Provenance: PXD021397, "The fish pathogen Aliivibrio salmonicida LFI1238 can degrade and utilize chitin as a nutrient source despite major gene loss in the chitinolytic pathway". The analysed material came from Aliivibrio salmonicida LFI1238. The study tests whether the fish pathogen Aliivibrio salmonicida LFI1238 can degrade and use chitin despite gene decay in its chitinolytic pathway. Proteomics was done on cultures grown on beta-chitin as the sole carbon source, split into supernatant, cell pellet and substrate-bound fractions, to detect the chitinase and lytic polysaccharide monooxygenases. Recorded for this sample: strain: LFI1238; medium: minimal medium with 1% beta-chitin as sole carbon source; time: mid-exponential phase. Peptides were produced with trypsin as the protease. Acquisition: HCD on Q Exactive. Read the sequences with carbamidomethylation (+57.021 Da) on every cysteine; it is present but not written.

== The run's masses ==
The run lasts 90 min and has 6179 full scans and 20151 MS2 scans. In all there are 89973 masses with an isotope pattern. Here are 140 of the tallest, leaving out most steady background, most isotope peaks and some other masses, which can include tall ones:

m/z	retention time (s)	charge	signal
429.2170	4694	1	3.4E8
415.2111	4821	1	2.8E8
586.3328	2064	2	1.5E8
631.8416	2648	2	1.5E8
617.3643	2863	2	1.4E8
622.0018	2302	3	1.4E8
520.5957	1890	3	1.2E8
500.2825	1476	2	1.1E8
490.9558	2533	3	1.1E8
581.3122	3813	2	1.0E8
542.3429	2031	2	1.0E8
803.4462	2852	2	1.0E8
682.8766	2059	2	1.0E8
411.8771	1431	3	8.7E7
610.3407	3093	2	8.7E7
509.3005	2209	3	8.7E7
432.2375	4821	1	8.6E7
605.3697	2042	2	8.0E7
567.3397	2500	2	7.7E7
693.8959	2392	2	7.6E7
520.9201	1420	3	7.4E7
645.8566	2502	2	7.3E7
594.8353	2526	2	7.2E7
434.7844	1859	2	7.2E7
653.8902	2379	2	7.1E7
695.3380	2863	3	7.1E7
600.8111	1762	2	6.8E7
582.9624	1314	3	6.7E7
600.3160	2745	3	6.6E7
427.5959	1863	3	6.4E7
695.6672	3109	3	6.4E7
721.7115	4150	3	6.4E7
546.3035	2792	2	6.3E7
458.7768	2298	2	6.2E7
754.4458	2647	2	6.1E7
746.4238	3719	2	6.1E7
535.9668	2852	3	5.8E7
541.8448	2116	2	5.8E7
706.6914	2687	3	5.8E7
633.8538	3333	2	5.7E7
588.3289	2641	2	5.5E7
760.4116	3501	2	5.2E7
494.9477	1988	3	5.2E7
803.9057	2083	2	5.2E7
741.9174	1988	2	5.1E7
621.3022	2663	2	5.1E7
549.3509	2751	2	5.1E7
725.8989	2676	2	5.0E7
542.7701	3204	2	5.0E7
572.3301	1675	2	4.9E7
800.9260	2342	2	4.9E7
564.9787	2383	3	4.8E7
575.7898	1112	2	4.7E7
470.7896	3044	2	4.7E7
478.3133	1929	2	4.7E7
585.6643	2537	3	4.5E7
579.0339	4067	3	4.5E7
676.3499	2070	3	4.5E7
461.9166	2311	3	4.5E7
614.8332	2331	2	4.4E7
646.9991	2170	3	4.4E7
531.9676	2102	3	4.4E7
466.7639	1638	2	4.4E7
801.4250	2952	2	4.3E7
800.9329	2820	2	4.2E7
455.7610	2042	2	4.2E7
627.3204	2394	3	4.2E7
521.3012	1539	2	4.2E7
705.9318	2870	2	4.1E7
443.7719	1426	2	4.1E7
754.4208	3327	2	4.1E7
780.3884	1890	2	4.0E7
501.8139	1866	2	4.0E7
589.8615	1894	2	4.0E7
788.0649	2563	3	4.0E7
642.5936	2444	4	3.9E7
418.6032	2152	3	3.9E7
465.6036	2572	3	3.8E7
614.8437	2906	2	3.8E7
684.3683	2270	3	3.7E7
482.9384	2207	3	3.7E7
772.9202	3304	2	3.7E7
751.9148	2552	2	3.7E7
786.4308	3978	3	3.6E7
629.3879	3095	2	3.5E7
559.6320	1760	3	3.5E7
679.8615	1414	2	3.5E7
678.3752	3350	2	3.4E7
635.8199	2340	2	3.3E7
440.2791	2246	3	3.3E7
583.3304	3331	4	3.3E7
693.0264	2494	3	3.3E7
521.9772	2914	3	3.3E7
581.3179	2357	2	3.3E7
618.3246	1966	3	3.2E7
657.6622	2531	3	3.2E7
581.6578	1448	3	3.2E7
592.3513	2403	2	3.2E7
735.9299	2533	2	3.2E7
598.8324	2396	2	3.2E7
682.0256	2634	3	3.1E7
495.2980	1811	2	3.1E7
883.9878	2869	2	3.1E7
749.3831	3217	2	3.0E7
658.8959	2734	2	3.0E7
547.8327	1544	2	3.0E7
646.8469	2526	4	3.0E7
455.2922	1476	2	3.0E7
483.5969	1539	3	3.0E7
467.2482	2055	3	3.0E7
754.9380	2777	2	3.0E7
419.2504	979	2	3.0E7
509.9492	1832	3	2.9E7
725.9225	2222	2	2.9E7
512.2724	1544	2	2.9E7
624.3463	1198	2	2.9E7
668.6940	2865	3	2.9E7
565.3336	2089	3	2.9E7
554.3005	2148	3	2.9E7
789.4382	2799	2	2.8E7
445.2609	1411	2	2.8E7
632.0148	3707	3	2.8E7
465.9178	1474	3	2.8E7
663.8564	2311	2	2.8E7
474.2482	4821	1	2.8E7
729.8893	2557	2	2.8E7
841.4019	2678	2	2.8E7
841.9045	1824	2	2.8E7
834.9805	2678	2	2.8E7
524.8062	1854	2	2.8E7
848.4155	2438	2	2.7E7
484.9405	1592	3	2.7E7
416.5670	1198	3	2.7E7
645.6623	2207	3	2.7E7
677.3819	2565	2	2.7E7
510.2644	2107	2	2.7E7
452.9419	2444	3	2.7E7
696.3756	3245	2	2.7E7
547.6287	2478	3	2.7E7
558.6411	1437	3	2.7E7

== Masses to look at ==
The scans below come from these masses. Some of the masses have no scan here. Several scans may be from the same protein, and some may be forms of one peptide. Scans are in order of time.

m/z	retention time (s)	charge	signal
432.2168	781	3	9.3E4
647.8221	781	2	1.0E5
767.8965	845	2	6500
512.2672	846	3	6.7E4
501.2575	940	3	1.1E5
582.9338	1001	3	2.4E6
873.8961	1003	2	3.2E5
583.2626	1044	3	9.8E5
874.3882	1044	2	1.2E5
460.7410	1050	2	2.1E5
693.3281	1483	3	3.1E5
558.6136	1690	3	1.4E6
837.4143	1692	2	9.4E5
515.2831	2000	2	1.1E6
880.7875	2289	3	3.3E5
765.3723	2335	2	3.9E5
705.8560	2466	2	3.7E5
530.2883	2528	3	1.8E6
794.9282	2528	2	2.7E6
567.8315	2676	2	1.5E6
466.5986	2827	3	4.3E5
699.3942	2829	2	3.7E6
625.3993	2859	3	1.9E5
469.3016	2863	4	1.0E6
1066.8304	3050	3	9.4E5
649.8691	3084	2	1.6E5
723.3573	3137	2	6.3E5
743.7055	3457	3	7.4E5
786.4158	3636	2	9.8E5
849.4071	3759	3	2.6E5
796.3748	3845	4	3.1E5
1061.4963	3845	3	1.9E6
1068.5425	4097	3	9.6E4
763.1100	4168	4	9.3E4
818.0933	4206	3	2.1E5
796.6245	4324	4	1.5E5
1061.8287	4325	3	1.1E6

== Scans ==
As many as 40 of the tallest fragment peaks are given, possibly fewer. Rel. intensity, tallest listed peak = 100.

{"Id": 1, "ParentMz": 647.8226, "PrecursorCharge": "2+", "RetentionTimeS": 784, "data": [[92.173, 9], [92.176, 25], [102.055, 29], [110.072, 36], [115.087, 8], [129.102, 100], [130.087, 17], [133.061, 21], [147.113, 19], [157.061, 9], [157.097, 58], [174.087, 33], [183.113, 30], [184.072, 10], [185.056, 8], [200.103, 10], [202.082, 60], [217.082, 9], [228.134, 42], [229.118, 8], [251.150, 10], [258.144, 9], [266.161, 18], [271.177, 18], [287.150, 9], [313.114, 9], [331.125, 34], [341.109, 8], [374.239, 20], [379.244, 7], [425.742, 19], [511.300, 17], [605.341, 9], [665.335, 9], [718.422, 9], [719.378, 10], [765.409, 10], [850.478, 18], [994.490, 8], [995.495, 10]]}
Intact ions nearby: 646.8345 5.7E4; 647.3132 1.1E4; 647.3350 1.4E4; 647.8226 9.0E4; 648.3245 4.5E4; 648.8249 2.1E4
Assignment: NSENPELHKLN, 0.99
From: Lipoprotein, may be involved in cell division (VSAL_II0640, B6ERR0)
Fragment assignments: imm E 102.055; imm H 110.072; y1 133.061; a2 174.087; b2-H2O 184.072; b2-NH3 185.056; b2 202.082; y2-H2O 228.134; y2-NH3 229.118; b3-H2O 313.114; b3 331.125; y3 374.239; int LHK 379.244; y7^2+ 425.742; y4 511.300; int PELHK 605.341; int PELHKL 718.422; y7 850.478

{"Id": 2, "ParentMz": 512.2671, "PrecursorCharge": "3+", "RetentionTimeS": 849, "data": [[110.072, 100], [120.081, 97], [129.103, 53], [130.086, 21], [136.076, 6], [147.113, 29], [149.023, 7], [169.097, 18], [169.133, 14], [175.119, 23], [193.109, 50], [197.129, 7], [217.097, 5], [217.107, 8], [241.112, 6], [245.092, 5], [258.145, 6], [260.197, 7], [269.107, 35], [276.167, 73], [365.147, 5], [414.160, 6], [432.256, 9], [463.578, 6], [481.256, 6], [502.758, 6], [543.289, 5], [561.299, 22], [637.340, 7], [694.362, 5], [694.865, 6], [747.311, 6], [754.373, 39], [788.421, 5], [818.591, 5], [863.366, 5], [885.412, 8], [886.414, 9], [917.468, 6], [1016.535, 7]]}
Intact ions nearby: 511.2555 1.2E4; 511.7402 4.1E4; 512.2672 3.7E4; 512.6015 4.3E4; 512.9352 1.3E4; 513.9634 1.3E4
Assignment: FNEKVENIEKER, 0.99
From: tRNA uridine 5-carboxymethylaminomethyl modification enzyme MnmG (mnmG, B6EHU8)
Fragment assignments: imm F 120.081; y1 175.119; b2-NH3 245.092; y3 432.256; y4-H2O 543.289; y4 561.299; y10^2+ 637.340; y11^2+ 694.362; y11^2+ M+1 694.865; y6 788.421; y7 917.468; y8 1016.535

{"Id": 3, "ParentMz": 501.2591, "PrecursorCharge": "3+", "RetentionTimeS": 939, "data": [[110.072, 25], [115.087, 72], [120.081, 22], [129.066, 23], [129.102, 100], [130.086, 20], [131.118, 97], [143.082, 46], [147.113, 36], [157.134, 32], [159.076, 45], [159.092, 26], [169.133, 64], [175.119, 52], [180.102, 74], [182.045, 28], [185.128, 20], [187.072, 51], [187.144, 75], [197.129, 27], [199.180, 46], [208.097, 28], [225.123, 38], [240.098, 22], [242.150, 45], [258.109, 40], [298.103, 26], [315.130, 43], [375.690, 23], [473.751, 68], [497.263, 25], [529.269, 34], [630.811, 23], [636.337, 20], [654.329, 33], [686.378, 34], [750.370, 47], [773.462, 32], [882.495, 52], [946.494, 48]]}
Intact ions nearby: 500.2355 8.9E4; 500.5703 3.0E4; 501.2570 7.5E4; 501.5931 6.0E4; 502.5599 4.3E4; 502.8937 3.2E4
Assignment: LQGEQPVWM[+15.9949]NRK, 0.90
From: Lipoprotein, may be involved in cell division (VSAL_II0640, B6ERR0)
Fragment assignments: y1-H2O 129.102; y1-NH3 130.086; y1 147.113; imm W 159.092; b2-NH3 225.123; b2 242.150; int QGE 315.130; y5^2+ 375.690; y7^2+ 473.751; y8-NH3^2+ 529.269; y10^2+ 630.811; y5-CH4SO 686.378; y5 750.370; y7-CH4SO 882.495; y7 946.494

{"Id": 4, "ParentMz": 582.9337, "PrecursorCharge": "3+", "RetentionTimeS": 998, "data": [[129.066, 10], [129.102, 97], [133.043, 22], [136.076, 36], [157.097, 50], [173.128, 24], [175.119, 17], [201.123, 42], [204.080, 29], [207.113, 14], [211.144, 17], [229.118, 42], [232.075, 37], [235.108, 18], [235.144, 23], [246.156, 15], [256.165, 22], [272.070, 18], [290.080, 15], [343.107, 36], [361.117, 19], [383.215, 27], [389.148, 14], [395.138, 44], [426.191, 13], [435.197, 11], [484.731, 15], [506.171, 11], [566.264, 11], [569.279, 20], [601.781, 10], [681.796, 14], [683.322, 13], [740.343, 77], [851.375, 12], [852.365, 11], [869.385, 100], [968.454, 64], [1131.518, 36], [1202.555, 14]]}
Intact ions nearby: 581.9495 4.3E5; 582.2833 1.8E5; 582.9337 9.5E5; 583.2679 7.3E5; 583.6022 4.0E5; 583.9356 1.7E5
Assignment: GVVECAYVEGNGEHAR, 0.99
From: Malate dehydrogenase (mdh, B6EL39)
Fragment assignments: a2 129.102; imm C(cam) 133.043; imm Y 136.076; b2 157.097; y1 175.119; int VE-CO 201.123; int CA-CO 204.080; int AY-CO 207.113; int VE 229.118; int CA 232.075; int AY 235.108; y2 246.156; b3 256.165; int EC-H2O 272.070; int EC 290.080; int ECA-H2O 343.107; int ECA 361.117; y3 383.215; int VEC 389.148; int CAY 395.138; y8-H2O^2+ 426.191; y8^2+ 435.197; y9^2+ 484.731; y10^2+ 566.264; y5 569.279; y11^2+ 601.781; y12^2+ 681.796; y6 683.322; y7 740.343; y8-H2O 851.375; y8-NH3 852.365; y8 869.385; y9 968.454; y10 1131.518; y11 1202.555

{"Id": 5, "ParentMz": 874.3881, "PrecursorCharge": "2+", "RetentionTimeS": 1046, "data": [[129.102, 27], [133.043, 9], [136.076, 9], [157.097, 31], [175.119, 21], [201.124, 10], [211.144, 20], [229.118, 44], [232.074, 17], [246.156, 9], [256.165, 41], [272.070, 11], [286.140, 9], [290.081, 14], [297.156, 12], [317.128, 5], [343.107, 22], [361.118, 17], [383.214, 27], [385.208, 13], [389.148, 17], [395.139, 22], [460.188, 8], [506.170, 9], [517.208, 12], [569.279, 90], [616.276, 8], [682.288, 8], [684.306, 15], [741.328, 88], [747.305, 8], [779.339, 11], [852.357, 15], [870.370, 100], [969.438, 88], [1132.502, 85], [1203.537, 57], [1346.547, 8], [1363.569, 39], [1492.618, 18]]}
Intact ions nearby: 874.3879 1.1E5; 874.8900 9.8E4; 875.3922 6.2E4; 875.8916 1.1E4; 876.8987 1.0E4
Compared with scan 4, the neutral mass is about 0.98 Da heavier. Shared peaks include that scan's b2, b3, y1, y2, y3 and y5. Shifted by that mass: that scan's y6 to 684.306, y7 to 741.328, y8 to 870.370, y9 to 969.438, y10 to 1132.502.
Assignment: GVVECAYVEGN[+0.9840]GEHAR, 0.99
From: Malate dehydrogenase (mdh, B6EL39)
Fragment assignments: a2 129.102; imm C(cam) 133.043; imm Y 136.076; b2 157.097; y1 175.119; int VE-CO 201.124; int VE 229.118; int CA 232.074; y2 246.156; b3 256.165; int EC-H2O 272.070; int VEG 286.140; int EC 290.081; int ECA-H2O 343.107; int ECA 361.118; y3 383.214; b4 385.208; int VEC 389.148; int CAY 395.139; int VECA 460.188; y5 569.279; b6 616.276; y12^2+ 682.288; y6 684.306; y7 741.328; b7 779.339; y8-H2O 852.357; y8 870.370; y9 969.438; y10 1132.502; y11 1203.537; y12-NH3 1346.547; y12 1363.569; y13 1492.618

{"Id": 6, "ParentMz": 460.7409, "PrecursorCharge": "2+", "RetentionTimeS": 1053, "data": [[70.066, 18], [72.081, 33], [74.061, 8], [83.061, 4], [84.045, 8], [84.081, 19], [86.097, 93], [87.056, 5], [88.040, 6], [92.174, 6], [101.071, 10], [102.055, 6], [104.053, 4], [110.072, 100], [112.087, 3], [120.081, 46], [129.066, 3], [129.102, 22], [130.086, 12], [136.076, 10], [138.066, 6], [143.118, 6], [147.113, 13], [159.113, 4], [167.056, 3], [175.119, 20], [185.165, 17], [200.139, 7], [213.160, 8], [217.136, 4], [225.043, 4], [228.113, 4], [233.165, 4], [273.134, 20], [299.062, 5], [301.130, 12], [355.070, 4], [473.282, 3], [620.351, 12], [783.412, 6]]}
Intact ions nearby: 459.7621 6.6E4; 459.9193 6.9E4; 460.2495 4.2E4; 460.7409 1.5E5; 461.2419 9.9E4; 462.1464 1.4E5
Assignment: HYFNLAR, 0.98
From: Secretion system protein (tadD, B6EQZ9)
Fragment assignments: imm L/I 86.097; imm N 87.056; imm H 110.072; imm R-NH3 112.087; imm F 120.081; imm Y 136.076; y1 175.119; a2 273.134; b2 301.130; y4 473.282; y5 620.351; y6 783.412

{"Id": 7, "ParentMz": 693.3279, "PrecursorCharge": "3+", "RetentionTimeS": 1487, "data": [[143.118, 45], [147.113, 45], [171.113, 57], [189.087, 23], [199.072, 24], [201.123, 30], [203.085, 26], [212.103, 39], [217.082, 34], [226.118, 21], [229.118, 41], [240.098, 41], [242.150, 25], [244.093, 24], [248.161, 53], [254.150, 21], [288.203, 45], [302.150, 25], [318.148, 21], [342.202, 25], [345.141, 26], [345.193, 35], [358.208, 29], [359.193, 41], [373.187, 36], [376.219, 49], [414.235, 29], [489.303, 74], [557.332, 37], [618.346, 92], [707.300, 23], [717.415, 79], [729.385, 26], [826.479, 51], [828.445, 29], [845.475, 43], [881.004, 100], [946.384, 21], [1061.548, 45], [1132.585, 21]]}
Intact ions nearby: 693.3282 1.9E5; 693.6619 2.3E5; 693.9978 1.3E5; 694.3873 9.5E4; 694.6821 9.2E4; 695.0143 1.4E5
Assignment: FGPASDDQQASEQVEIQTK, 0.99
From: tRNA uridine 5-carboxymethylaminomethyl modification enzyme MnmG (mnmG, B6EHU8)
Fragment assignments: y1 147.113; int SE-CO 189.087; int SE-H2O 199.072; int VE-CO 201.123; int SE 217.082; int GPA 226.118; int VE 229.118; int IQ 242.150; int DQ 244.093; y2 248.161; b3 302.150; int VEI 342.202; int SEQ 345.141; a4 345.193; y3-H2O 358.208; y3-NH3 359.193; b4 373.187; y3 376.219; y7-H2O^2+ 414.235; y4 489.303; y5 618.346; y6 717.415; y7-NH3 828.445; y7 845.475; b9 946.384; y9 1061.548; y10 1132.585

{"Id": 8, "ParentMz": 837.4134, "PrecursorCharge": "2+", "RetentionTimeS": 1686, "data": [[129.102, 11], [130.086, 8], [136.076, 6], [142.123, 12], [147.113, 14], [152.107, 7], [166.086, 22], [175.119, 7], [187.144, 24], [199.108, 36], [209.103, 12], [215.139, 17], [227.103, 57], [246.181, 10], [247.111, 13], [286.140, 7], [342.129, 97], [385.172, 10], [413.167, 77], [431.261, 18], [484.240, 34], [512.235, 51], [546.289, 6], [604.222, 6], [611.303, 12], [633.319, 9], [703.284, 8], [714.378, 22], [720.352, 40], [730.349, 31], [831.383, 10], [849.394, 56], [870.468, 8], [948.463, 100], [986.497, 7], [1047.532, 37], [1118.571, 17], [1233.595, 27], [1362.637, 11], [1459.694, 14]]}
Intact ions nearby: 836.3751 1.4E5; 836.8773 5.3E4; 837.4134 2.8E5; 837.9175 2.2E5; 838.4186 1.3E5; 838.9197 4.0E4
Assignment: LTPEDAVVESSDNAVK, 0.99
From: Lipoprotein, may be involved in cell division (VSAL_II0640, B6ERR0)
Fragment assignments: y1-H2O 129.102; y1-NH3 130.086; y1 147.113; a2 187.144; int TP 199.108; b2 215.139; int PE 227.103; y2 246.181; int DAV 286.140; int PED 342.129; int PEDA 413.167; y4 431.261; int PEDAV 512.235; y5 546.289; int PEDAVV 611.303; y6 633.319; y7 720.352; y14^2+ 730.349; y8-H2O 831.383; y8 849.394; y9 948.463; y10 1047.532; y11 1118.571; y12 1233.595; y13 1362.637; y14 1459.694

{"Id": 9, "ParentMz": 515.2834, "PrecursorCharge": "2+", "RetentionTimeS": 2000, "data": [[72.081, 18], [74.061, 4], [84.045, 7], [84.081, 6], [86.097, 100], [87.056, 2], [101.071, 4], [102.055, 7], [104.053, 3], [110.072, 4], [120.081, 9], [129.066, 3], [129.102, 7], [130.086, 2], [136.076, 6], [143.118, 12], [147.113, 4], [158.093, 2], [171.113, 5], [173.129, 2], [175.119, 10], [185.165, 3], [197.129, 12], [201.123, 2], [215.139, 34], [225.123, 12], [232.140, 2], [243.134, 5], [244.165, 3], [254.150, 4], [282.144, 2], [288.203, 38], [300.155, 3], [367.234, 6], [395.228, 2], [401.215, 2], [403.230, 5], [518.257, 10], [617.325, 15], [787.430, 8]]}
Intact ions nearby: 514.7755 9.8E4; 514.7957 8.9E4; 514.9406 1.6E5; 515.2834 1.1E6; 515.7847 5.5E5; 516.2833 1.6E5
Assignment: ELGLVDDIR, 0.99
From: tRNA uridine 5-carboxymethylaminomethyl modification enzyme MnmG (mnmG, B6EHU8)
Fragment assignments: imm V 72.081; imm E-H2O 84.045; imm L/I 86.097; a1 102.055; int LG-CO 143.118; y1-NH3 158.093; int LG 171.113; y1 175.119; a2 215.139; b2-H2O 225.123; b2 243.134; b3-H2O 282.144; y2 288.203; b3 300.155; b4-H2O 395.228; y3 403.230; y4 518.257; y5 617.325; y7 787.430

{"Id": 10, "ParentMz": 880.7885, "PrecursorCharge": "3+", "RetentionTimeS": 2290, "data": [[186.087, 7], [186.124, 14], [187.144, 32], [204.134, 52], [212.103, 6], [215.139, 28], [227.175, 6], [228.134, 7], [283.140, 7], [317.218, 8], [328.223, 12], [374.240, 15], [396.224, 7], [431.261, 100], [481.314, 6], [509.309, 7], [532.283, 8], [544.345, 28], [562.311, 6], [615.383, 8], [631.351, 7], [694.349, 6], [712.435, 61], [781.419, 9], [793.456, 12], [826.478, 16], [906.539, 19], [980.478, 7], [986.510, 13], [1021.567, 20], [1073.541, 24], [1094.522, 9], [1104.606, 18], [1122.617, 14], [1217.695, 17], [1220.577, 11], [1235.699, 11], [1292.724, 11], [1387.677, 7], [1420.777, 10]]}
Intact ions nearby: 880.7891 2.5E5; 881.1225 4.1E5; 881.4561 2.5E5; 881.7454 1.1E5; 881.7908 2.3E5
Assignment: TLLLTHNIDTLGQM[+15.9949]SCNPAIGGIGK, 0.99
From: tRNA uridine 5-carboxymethylaminomethyl modification enzyme MnmG (mnmG, B6EHU8)
Fragment assignments: int GQ 186.087; y2-H2O 186.124; a2 187.144; y2 204.134; int NP 212.103; b2 215.139; int LL 227.175; int NI 228.134; int NPA 283.140; y3 317.218; b3 328.223; y4 374.240; int NPAI 396.224; y5 431.261; int PAIGGI 509.309; y6 544.345; y7 615.383; y8 712.435; b7 793.456; y9 826.478; b8 906.539; y10 986.510; b9 1021.567; y11 1073.541; b10-H2O 1104.606; b10 1122.617; b11-H2O 1217.695; y12 1220.577; b11 1235.699; b12 1292.724; b13 1420.777

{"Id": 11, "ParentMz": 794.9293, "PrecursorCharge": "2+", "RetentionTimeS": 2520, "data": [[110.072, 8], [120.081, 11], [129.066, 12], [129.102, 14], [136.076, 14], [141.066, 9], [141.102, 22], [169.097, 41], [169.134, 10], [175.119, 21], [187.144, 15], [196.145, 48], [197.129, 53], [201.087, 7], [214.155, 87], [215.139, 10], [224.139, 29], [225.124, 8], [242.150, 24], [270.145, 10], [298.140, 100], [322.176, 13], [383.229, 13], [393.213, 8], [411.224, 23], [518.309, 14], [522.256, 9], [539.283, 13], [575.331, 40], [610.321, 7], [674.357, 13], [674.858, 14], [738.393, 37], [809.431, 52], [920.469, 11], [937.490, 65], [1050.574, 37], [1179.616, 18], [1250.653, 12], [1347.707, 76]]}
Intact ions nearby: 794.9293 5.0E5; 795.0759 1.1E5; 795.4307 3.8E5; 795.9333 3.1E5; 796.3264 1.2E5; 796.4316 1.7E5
Assignment: QLPAEIQAYGPFVR, 0.99
From: Lipoprotein, may be involved in cell division (VSAL_II0640, B6ERR0)
Fragment assignments: imm F 120.081; imm Y 136.076; int PA-CO 141.102; int PA 169.097; y1 175.119; int AE 201.087; a2 214.155; b2-H2O 224.139; b2-NH3 225.124; b2 242.150; int PAE 298.140; b3-NH3 322.176; b4-NH3 393.213; int LPAE 411.224; y4 518.309; b5-NH3 522.256; b5 539.283; y5 575.331; int PAEIQA 610.321; y12^2+ 674.357; y12^2+ M+1 674.858; y6 738.393; y7 809.431; y8-NH3 920.469; y8 937.490; y9 1050.574; y10 1179.616; y11 1250.653; y12 1347.707

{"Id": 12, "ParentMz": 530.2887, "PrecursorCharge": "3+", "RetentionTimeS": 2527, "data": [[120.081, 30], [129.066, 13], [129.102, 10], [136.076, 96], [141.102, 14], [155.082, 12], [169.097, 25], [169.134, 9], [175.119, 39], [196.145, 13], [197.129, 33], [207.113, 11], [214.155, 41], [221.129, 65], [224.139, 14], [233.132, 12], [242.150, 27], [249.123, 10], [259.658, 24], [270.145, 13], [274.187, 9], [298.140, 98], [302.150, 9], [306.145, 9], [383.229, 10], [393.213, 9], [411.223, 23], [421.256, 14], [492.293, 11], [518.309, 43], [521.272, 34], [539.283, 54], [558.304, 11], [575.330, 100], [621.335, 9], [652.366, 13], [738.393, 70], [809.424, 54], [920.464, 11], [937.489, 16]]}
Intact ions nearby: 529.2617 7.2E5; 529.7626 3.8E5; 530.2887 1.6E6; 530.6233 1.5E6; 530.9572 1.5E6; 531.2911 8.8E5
Same neutral mass as scan 11, at another charge and at about the same time. Recurring here: that scan's b2, b5, y1, y4, y5, y6, y7 and y8.
Assignment: QLPAEIQAYGPFVR, 0.99
From: Lipoprotein, may be involved in cell division (VSAL_II0640, B6ERR0)
Fragment assignments: imm F 120.081; imm Y 136.076; int PA-CO 141.102; int GP 155.082; int PA 169.097; y1 175.119; a2 214.155; b2-H2O 224.139; b2 242.150; y4^2+ 259.658; y2 274.187; int PAE 298.140; int GPF 302.150; b4-NH3 393.213; int LPAE 411.223; y3 421.256; y4 518.309; b5-H2O 521.272; b5 539.283; y5-NH3 558.304; y5 575.330; b6 652.366; y6 738.393; y7 809.424; y8-NH3 920.464; y8 937.489

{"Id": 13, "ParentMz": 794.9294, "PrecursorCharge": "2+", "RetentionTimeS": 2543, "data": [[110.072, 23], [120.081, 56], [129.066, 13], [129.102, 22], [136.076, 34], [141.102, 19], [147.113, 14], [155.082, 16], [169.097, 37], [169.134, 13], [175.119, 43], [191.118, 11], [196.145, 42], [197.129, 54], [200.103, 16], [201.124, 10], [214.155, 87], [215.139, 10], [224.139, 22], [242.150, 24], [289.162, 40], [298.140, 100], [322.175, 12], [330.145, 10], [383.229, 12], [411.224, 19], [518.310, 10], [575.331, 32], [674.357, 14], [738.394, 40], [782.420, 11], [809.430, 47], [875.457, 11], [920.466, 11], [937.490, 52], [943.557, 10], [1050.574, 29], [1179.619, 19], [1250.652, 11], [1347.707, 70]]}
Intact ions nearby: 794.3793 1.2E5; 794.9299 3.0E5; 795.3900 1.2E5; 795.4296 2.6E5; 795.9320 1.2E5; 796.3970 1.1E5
Same neutral mass as scan 12, at another charge and at about the same time. The peaks in common include scan 12's b2, y1, y4, y5, y6, y7 and y8.
Assignment: QLPAEIQAYGPFVR, 0.99
From: Lipoprotein, may be involved in cell division (VSAL_II0640, B6ERR0)
Fragment assignments: imm F 120.081; imm Y 136.076; int PA-CO 141.102; int GP 155.082; int PA 169.097; y1 175.119; int QA 200.103; a2 214.155; b2-H2O 224.139; b2 242.150; int PAE 298.140; b3-NH3 322.175; int LPAE 411.224; y4 518.310; y5 575.331; y12^2+ 674.357; y6 738.394; y7 809.430; y8-NH3 920.466; y8 937.490; y9 1050.574; y10 1179.619; y11 1250.652; y12 1347.707

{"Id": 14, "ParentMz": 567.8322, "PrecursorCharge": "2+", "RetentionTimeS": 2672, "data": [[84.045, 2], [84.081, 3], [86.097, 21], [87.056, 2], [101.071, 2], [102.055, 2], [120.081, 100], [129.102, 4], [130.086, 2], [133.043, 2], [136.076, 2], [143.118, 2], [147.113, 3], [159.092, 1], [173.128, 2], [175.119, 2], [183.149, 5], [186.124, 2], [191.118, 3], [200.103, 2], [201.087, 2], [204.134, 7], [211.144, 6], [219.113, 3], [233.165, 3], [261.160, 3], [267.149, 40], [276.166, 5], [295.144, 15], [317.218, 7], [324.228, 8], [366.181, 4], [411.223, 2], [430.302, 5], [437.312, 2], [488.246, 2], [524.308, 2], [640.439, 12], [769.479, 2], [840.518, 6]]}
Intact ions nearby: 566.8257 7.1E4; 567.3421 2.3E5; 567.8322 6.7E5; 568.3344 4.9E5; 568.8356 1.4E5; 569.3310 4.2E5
Assignment: FFAQ[+0.9840]PILLGK, 0.99
From: Malate dehydrogenase (mdh, B6EL39)
Fragment assignments: imm K-NH3 84.081; imm L/I 86.097; imm F 120.081; y1-H2O 129.102; y1-NH3 130.086; y1 147.113; int PI-CO 183.149; y2-H2O 186.124; int FA-CO 191.118; int AQ[+0.9840] 201.087; y2 204.134; int PI 211.144; int FA 219.113; a2 267.149; b2 295.144; y3 317.218; int PIL 324.228; b3 366.181; int AQ[+0.9840]PI 411.223; y4 430.302; int PILL 437.312; y6 640.439; y7 769.479; y8 840.518

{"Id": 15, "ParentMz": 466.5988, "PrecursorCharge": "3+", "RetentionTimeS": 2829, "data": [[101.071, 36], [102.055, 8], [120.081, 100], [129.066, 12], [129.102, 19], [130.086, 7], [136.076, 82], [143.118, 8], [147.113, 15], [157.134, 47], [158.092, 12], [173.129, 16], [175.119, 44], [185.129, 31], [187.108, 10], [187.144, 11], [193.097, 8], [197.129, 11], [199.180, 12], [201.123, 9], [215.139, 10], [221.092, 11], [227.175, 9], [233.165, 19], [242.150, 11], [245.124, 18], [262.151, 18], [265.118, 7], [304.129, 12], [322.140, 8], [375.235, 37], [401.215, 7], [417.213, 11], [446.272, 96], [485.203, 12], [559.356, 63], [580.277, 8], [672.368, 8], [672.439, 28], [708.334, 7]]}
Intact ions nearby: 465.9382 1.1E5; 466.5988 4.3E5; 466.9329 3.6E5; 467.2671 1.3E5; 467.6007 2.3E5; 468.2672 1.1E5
Assignment: YGYTLQILALSR, 0.98
From: Lipoprotein, may be involved in cell division (VSAL_II0640, B6ERR0)
Fragment assignments: imm Q 101.071; imm Y 136.076; int LA-CO 157.134; y1-NH3 158.092; int LS-CO 173.129; y1 175.119; int LA 185.129; int TL-CO 187.144; a2 193.097; int TL-H2O 197.129; int IL-CO 199.180; int LS 201.123; int TL 215.139; b2 221.092; int IL 227.175; int LQ 242.150; y2-NH3 245.124; y2 262.151; int YT 265.118; int GYT-H2O 304.129; int GYT 322.140; y3 375.235; y4 446.272; b4 485.203; y5 559.356; b5-H2O 580.277; y6 672.439; b6-H2O 708.334

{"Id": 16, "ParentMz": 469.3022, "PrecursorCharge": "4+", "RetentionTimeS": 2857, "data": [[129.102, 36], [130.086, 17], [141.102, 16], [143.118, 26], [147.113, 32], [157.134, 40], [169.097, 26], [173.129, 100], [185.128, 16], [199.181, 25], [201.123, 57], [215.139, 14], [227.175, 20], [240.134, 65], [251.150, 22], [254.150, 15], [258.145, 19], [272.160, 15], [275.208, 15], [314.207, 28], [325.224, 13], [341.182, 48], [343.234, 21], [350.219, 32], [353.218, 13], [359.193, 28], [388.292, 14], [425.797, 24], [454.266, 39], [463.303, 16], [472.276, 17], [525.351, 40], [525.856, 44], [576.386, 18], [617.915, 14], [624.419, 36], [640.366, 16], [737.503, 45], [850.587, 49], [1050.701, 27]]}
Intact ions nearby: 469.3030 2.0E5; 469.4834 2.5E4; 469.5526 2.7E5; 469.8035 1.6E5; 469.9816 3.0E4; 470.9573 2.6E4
Assignment: ISGITPAAISILLVHLKK, 0.99
From: tRNA uridine 5-carboxymethylaminomethyl modification enzyme MnmG (mnmG, B6EHU8)
Fragment assignments: y1-H2O 129.102; y1-NH3 130.086; int PA-CO 141.102; y1 147.113; int AI-CO 157.134; int PA 169.097; a2 173.129; int AI 185.128; int IL-CO 199.181; b2 201.123; int IT 215.139; int IL 227.175; b3-H2O 240.134; int HL 251.150; int GIT-H2O 254.150; b3 258.145; int GIT 272.160; y2 275.208; int ISI 314.207; int TPAA 341.182; int LVH 350.219; b4-H2O 353.218; int SGIT 359.193; y3 388.292; y7^2+ 425.797; b5-H2O 454.266; int LLVH 463.303; b5 472.276; y4 525.351; y9^2+ 525.856; y11^2+ 617.915; y5 624.419; b7 640.366; y6 737.503; y7 850.587; y9 1050.701

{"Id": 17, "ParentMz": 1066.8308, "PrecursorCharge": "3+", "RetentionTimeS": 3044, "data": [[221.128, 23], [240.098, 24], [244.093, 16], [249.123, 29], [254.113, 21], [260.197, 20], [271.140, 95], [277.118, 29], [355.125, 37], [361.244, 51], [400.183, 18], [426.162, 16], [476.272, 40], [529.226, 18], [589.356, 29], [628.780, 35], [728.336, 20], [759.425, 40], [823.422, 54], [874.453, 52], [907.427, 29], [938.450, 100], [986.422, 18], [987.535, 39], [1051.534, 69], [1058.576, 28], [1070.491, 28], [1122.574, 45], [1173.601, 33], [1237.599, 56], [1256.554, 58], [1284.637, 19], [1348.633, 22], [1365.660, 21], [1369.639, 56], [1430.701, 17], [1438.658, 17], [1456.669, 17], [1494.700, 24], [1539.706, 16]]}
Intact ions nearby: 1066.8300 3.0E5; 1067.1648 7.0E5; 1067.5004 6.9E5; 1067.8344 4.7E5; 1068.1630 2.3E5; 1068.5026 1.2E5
Assignment: NGVEEIQHYGELSTFEQDALDSM[+15.9949]LDTLK, 0.99
From: Malate dehydrogenase (mdh, B6EL39)
Fragment assignments: int TF-CO 221.128; int QD 244.093; int TF 249.123; b3-NH3 254.113; y2 260.197; b3 271.140; int FE 277.118; y3 361.244; b4 400.183; y4 476.272; b5 529.226; y5 589.356; b11^2+ 628.780; y7-CH4SO 759.425; y7 823.422; y8-CH4SO 874.453; b8 907.427; y8 938.450; y9-CH4SO 987.535; y9 1051.534; y10-CH4SO 1058.576; b9 1070.491; y10 1122.574; y11-CH4SO 1173.601; y11 1237.599; b11 1256.554; y12-NH3 1348.633; y12 1365.660; b12 1369.639; y13-CH4SO 1430.701; b13-H2O 1438.658; b13 1456.669; y13 1494.700; b14-H2O 1539.706

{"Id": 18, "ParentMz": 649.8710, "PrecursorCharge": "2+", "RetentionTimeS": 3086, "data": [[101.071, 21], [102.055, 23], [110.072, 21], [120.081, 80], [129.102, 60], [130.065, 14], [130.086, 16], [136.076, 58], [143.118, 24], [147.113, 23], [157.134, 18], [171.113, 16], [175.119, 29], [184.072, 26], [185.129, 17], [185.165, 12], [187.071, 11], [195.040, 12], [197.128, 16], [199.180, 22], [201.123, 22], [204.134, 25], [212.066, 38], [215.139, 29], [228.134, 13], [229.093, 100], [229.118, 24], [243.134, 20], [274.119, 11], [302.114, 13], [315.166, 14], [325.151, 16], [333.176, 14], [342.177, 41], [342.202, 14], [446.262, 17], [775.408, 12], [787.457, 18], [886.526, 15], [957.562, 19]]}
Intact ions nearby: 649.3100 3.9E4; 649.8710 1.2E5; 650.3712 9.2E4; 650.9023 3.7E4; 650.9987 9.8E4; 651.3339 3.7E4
Assignment: NNLAVLDILEGK, 0.99
From: Secretion system protein (tadD, B6EQZ9)
Fragment assignments: imm E 102.055; y1-H2O 129.102; y1-NH3 130.086; y1 147.113; y2 204.134; b2-NH3 212.066; b2 229.093; y3-H2O 315.166; b3-NH3 325.151; y3 333.176; b3 342.177; int LDI 342.202; y4 446.262; y7 787.457; y8 886.526; y9 957.562

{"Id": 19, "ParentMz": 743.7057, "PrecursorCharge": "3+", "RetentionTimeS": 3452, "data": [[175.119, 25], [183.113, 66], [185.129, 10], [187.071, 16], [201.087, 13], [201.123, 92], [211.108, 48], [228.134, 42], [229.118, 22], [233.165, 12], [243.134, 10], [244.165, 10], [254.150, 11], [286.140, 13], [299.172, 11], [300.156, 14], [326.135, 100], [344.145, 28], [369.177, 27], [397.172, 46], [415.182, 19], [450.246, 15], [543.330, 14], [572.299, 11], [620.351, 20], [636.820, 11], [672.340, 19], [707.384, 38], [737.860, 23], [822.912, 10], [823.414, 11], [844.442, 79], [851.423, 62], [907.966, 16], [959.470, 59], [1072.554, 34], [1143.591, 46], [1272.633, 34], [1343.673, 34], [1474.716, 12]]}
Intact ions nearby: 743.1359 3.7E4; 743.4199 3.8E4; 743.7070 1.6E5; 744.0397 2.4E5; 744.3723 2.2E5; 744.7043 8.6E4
Assignment: EVDALGGLMAEAIDHSGIQFR, 0.99
From: tRNA uridine 5-carboxymethylaminomethyl modification enzyme MnmG (mnmG, B6EHU8)
Fragment assignments: y1 175.119; int AL 185.129; int DA 187.071; int AE 201.087; a2 201.123; b2-H2O 211.108; int LGG 228.134; b2 229.118; int VDA 286.140; int GIQ 299.172; int DAL 300.156; b3-H2O 326.135; b3 344.145; b4-H2O 397.172; b4 415.182; y3 450.246; y10^2+ 572.299; y5 620.351; y11^2+ 636.820; y12^2+ 672.340; y6 707.384; y13^2+ 737.860; y15^2+ 822.912; y15^2+ M+1 823.414; y7 844.442; y16^2+ 851.423; y17^2+ 907.966; y8 959.470; y9 1072.554; y10 1143.591; y11 1272.633; y12 1343.673; y13 1474.716

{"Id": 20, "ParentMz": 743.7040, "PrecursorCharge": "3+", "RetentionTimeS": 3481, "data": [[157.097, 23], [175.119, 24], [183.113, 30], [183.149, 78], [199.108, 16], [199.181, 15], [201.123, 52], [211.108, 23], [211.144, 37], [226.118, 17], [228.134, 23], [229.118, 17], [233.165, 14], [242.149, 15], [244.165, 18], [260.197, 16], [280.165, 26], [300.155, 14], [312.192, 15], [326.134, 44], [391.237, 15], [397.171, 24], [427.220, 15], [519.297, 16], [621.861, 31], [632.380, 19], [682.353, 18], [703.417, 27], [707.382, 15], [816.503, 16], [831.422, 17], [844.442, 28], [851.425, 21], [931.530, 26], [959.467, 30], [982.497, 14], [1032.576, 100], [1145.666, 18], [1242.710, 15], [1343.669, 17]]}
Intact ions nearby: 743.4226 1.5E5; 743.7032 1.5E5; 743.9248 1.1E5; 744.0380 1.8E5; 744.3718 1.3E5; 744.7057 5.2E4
The same precursor as scan 19 and at about the same time. The peaks in common include scan 19's b2, y1, y6, y7, y8, y12 and y16^2+.
Assignment: EVDALGGLMAEAIDHSGIQFR, 0.90
From: tRNA uridine 5-carboxymethylaminomethyl modification enzyme MnmG (mnmG, B6EHU8)
Fragment assignments: y1 175.119; a2 201.123; b2-H2O 211.108; int LGG 228.134; b2 229.118; int ALG 242.149; int DAL 300.155; b3-H2O 326.134; b4-H2O 397.171; y6 707.382; y7 844.442; y16^2+ 851.425; y8 959.467; y12 1343.669

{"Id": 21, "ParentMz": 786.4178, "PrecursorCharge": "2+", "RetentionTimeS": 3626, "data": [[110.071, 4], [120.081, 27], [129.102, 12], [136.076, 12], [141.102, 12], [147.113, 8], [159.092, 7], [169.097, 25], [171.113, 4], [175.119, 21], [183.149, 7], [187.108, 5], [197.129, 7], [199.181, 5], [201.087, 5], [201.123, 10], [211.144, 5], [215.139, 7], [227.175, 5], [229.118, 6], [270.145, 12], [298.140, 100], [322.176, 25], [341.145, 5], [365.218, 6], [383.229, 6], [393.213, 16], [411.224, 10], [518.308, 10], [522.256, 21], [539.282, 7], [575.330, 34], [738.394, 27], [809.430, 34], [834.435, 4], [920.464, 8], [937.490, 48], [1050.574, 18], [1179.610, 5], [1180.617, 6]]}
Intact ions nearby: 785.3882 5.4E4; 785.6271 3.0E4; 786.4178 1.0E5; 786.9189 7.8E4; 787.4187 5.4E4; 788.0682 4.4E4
Compared with scan 11, the neutral mass is about 17.02 Da lighter. Recurring here: scan 11's y1, y4, y5, y6, y7, y8, y9 and y10. Shifted by that mass: that scan's b5 to 522.256.
Assignment: [-17.0265]-QLPAEIQAYGPFVR, 0.99
From: Lipoprotein, may be involved in cell division (VSAL_II0640, B6ERR0)
Fragment assignments: imm F 120.081; imm Y 136.076; int PA-CO 141.102; int PA 169.097; y1 175.119; int LP-CO 183.149; a2 197.129; int AE 201.087; int LP 211.144; int PAE 298.140; b3 322.176; a4 365.218; b4 393.213; int LPAE 411.224; y4 518.308; b5 522.256; int PAEIQ 539.282; y5 575.330; y6 738.394; y7 809.430; b8 834.435; y8-NH3 920.464; y8 937.490; y9 1050.574; y10 1179.610; y10 M+1 1180.617

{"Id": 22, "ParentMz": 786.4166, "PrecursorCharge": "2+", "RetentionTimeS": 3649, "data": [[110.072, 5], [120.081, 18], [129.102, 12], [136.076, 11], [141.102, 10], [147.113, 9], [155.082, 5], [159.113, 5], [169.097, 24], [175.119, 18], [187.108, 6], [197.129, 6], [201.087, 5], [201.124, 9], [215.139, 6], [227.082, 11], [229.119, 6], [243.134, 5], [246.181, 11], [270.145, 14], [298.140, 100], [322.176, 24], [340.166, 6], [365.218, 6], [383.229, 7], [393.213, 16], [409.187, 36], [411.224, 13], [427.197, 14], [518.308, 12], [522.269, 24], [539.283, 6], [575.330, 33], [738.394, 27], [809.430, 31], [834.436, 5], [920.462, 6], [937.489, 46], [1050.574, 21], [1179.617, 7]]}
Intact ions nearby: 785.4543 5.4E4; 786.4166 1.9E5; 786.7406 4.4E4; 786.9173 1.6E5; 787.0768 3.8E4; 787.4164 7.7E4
Same precursor as scan 21 and at about the same time. Recurring here: that scan's y1, y4, y5, y6, y7, y8, y9 and y10.
Assignment: [-17.0265]-QLPAEIQAYGPFVR, 0.99
From: Lipoprotein, may be involved in cell division (VSAL_II0640, B6ERR0)
Fragment assignments: imm F 120.081; imm Y 136.076; int PA-CO 141.102; int GP 155.082; int PA 169.097; y1 175.119; a2 197.129; int AE 201.087; int EI-CO 215.139; int EI 243.134; int PAE 298.140; b3 322.176; a4 365.218; b4 393.213; int LPAE 411.224; y4 518.308; int PAEIQ 539.283; y5 575.330; y6 738.394; y7 809.430; b8 834.436; y8-NH3 920.462; y8 937.489; y9 1050.574; y10 1179.617

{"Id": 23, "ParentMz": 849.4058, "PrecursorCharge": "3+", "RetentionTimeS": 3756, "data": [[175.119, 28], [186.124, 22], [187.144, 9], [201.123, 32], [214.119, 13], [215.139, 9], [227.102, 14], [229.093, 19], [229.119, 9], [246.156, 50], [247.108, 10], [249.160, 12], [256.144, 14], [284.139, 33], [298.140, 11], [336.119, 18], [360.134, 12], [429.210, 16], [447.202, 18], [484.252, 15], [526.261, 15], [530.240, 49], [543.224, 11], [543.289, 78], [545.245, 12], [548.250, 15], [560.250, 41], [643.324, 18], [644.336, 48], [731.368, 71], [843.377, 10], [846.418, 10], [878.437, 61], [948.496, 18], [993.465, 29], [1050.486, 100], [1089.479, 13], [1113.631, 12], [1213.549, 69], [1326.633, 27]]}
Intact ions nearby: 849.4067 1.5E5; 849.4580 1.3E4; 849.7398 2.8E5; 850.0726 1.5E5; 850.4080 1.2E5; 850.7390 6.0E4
Assignment: TVNNMPWYTILYGDFSTPAEAR, 0.99
From: Lipoprotein, may be involved in cell division (VSAL_II0640, B6ERR0)
Fragment assignments: y1 175.119; int VN-CO 186.124; int TI-CO 187.144; b2 201.123; int VN 214.119; int TI 215.139; int NN 229.093; y2 246.156; int PW-CO 256.144; int PW 284.139; b3-NH3 298.140; int YGD 336.119; int NNM 360.134; b4 429.210; int PWY 447.202; y5-NH3 526.261; b5-NH3 543.224; y5 543.289; int PWYT 548.250; b5 560.250; y6 644.336; y7 731.368; b7 843.377; y8 878.437; y9 993.465; y10 1050.486; b9-H2O 1089.479; y11 1213.549; y12 1326.633

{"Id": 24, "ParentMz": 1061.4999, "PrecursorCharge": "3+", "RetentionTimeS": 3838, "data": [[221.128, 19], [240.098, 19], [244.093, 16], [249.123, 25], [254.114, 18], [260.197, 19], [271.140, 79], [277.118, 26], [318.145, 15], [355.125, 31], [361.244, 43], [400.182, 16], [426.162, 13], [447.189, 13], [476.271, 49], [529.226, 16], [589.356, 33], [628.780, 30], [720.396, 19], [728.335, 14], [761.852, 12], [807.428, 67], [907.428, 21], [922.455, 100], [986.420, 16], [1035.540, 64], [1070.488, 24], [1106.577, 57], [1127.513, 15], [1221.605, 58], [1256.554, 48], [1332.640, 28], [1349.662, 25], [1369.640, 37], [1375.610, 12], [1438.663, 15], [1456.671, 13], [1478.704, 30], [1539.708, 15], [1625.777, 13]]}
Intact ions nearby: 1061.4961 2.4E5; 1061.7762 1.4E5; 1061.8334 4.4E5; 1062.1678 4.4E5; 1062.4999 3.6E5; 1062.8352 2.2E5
Relative to scan 17, the neutral mass is about 15.99 Da lighter. The peaks in common include scan 17's b11, b11^2+, b12, b13, y2, y3, y4 and y5. Shifted by that mass: scan 17's y7 to 807.428, y8 to 922.455, y9 to 1035.540, y10 to 1106.577, y11 to 1221.605.
Assignment: NGVEEIQHYGELSTFEQDALDSMLDTLK, 0.99
From: Malate dehydrogenase (mdh, B6EL39)
Fragment assignments: int TF-CO 221.128; int QD 244.093; int TF 249.123; b3-NH3 254.114; y2 260.197; b3 271.140; int FE 277.118; y3 361.244; b4 400.182; int LDSM 447.189; y4 476.271; b5 529.226; y5 589.356; b11^2+ 628.780; y6 720.396; y7 807.428; b8 907.428; y8 922.455; y9 1035.540; b9 1070.488; y10 1106.577; b10 1127.513; y11 1221.605; b11 1256.554; y12-NH3 1332.640; y12 1349.662; b12 1369.640; b13-H2O 1438.663; b13 1456.671; y13 1478.704; b14-H2O 1539.708; y14 1625.777

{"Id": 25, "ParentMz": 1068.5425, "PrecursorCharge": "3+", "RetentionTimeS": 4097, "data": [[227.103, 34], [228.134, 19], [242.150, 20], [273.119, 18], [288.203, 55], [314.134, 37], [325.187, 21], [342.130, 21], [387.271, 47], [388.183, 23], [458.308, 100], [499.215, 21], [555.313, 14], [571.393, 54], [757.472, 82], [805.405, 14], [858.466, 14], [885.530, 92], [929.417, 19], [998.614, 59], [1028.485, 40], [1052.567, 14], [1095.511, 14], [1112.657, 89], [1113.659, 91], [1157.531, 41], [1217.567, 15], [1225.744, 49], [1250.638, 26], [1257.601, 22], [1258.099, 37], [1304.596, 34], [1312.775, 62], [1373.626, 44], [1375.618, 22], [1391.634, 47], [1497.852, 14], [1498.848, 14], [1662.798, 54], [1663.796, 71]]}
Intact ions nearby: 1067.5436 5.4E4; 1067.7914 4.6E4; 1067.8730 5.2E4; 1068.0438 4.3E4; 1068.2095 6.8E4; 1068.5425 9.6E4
Assignment: not identified

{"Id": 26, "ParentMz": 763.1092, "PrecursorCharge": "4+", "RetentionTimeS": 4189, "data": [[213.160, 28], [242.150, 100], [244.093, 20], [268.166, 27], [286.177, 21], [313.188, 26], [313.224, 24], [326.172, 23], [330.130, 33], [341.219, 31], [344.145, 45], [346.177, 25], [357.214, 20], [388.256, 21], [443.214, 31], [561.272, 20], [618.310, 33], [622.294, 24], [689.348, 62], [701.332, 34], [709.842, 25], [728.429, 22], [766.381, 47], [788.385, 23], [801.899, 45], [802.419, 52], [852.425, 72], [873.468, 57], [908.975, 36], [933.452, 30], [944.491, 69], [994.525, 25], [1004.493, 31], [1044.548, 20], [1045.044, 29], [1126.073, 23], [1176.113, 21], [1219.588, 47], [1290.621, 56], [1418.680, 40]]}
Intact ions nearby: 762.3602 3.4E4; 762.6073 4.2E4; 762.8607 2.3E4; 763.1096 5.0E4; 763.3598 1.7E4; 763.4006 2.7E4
Assignment: none found

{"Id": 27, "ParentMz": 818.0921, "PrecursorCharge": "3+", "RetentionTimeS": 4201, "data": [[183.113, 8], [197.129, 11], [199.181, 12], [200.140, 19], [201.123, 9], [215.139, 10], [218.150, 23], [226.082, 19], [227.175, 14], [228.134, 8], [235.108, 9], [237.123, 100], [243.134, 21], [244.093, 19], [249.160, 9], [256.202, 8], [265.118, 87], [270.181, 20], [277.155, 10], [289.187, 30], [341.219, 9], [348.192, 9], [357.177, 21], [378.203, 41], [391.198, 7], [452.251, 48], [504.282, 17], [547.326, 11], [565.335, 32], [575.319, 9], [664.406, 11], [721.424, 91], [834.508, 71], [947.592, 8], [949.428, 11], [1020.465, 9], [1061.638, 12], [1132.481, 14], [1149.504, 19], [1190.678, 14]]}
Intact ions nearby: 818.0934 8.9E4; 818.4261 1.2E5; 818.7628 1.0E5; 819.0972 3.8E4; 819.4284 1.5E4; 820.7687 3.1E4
Assignment: TYLLDDNNAEIENLLGVIYAAK, 0.99
From: Secretion system protein (tadD, B6EQZ9)
Fragment assignments: int LL-CO 199.181; y2-H2O 200.140; y2-NH3 201.123; int EI-CO 215.139; y2 218.150; int EN-H2O 226.082; int LL 227.175; int NL 228.134; int YA 235.108; a2 237.123; int EI 243.134; int EN 244.093; int YL-CO 249.160; b2 265.118; int LGV 270.181; int YL 277.155; y3 289.187; int NLL 341.219; int IYA 348.192; int IEN 357.177; b3 378.203; y4 452.251; y5 565.335; y6 664.406; y7 721.424; y8 834.508; y9 947.592; b8 949.428; b9 1020.465; y10 1061.638; b10-NH3 1132.481; b10 1149.504; y11 1190.678

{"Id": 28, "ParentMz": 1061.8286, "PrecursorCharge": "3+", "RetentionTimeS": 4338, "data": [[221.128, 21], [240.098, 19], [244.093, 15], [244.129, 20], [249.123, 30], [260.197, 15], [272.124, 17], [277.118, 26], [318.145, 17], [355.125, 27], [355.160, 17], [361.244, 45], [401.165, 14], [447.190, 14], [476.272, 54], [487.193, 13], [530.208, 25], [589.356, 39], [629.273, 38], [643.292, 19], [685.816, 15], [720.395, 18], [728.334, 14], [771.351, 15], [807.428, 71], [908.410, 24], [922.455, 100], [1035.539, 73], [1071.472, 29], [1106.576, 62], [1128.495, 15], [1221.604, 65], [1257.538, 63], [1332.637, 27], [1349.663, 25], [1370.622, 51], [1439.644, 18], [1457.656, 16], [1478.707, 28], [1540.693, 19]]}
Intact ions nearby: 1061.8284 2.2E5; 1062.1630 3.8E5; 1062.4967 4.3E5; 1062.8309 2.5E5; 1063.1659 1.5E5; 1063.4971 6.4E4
Relative to scan 24, the neutral mass is about 0.99 Da heavier. Recurring here: that scan's y6, y7, y8, y9, y10, y11, y12 and y13. Shifted by that mass: that scan's b3 to 272.124, b4 to 401.165, b5 to 530.208, b8 to 908.410, b9 to 1071.472.
Assignment: N[+0.9840]GVEEIQHYGELSTFEQDALDSMLDTLK, 0.98
From: Malate dehydrogenase (mdh, B6EL39)
Fragment assignments: int TF-CO 221.128; int QD 244.093; a3 244.129; int TF 249.123; y2 260.197; b3 272.124; int FE 277.118; y3 361.244; b4 401.165; int LDSM 447.190; y4 476.272; int HYGE 487.193; b5 530.208; y5 589.356; b11^2+ 629.273; b6 643.292; b12^2+ 685.816; y6 720.395; b7 771.351; y7 807.428; b8 908.410; y8 922.455; y9 1035.539; b9 1071.472; y10 1106.576; b10 1128.495; y11 1221.604; b11 1257.538; y12-NH3 1332.637; y12 1349.663; b12 1370.622; b13-H2O 1439.644; b13 1457.656; y13 1478.707; b14-H2O 1540.693

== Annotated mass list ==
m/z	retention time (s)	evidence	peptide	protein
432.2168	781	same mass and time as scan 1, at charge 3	NSENPELHKLN	Lipoprotein, may be involved in cell division (B6ERR0)
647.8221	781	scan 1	NSENPELHKLN	Lipoprotein, may be involved in cell division (B6ERR0)
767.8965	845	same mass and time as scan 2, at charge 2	FNEKVENIEKER	mnmG
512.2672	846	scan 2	FNEKVENIEKER	mnmG
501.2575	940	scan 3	LQGEQPVWM[+15.9949]NRK	Lipoprotein, may be involved in cell division (B6ERR0)
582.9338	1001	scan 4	GVVECAYVEGNGEHAR	mdh
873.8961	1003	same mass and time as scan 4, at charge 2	GVVECAYVEGNGEHAR	mdh
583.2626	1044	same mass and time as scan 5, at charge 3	GVVECAYVEGN[+0.9840]GEHAR	mdh
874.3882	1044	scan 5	GVVECAYVEGN[+0.9840]GEHAR	mdh
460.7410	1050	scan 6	HYFNLAR	tadD
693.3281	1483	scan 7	FGPASDDQQASEQVEIQTK	mnmG
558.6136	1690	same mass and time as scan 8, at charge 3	LTPEDAVVESSDNAVK	Lipoprotein, may be involved in cell division (B6ERR0)
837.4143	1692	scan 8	LTPEDAVVESSDNAVK	Lipoprotein, may be involved in cell division (B6ERR0)
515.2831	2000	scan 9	ELGLVDDIR	mnmG
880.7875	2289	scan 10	TLLLTHNIDTLGQM[+15.9949]SCNPAIGGIGK	mnmG
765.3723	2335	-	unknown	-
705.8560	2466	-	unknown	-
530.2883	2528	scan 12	QLPAEIQAYGPFVR	Lipoprotein, may be involved in cell division (B6ERR0)
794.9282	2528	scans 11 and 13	QLPAEIQAYGPFVR	Lipoprotein, may be involved in cell division (B6ERR0)
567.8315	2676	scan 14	FFAQ[+0.9840]PILLGK	mdh
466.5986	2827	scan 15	YGYTLQILALSR	Lipoprotein, may be involved in cell division (B6ERR0)
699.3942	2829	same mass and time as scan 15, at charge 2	YGYTLQILALSR	Lipoprotein, may be involved in cell division (B6ERR0)
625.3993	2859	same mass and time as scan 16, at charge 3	ISGITPAAISILLVHLKK	mnmG
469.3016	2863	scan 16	ISGITPAAISILLVHLKK	mnmG
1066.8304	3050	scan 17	NGVEEIQHYGELSTFEQDALDSM[+15.9949]LDTLK	mdh
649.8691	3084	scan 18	NNLAVLDILEGK	tadD
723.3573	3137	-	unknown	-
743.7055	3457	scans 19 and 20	EVDALGGLMAEAIDHSGIQFR	mnmG
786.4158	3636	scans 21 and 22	[-17.0265]-QLPAEIQAYGPFVR	Lipoprotein, may be involved in cell division (B6ERR0)
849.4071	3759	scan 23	TVNNMPWYTILYGDFSTPAEAR	Lipoprotein, may be involved in cell division (B6ERR0)
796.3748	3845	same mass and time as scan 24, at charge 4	NGVEEIQHYGELSTFEQDALDSMLDTLK	mdh
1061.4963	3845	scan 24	NGVEEIQHYGELSTFEQDALDSMLDTLK	mdh
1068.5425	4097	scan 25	unknown	-
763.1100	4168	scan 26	unknown	-
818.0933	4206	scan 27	TYLLDDNNAEIENLLGVIYAAK	tadD
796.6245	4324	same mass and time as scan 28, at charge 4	N[+0.9840]GVEEIQHYGELSTFEQDALDSMLDTLK	mdh
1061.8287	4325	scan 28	N[+0.9840]GVEEIQHYGELSTFEQDALDSMLDTLK	mdh

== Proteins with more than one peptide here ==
- Scans 1, 3, 8, 11, 12, 13, 15, 21, 22 and 23: 6 peptides of Lipoprotein, may be involved in cell division (VSAL_II0640, B6ERR0). These scans cover residues 65-80, 95-106, 117-150, 155-168 and 175-185 of its 185 residues.
- Scans 2, 7, 9, 10, 16, 19 and 20: 6 peptides of tRNA uridine 5-carboxymethylaminomethyl modification enzyme MnmG (mnmG, B6EHU8). These scans cover residues 32-56, 62-82, 454-462, 466-477, 529-547 and 604-621 of its 629 residues.
- Scans 4, 5, 14, 17, 24 and 28: 3 peptides of Malate dehydrogenase (mdh, B6EL39). These scans cover residues 247-300 of its 311 residues.
- Scans 6, 18 and 27: 3 peptides of Secretion system protein (tadD, B6EQZ9). These scans cover residues 110-131, 139-145 and 156-167 of its 247 residues.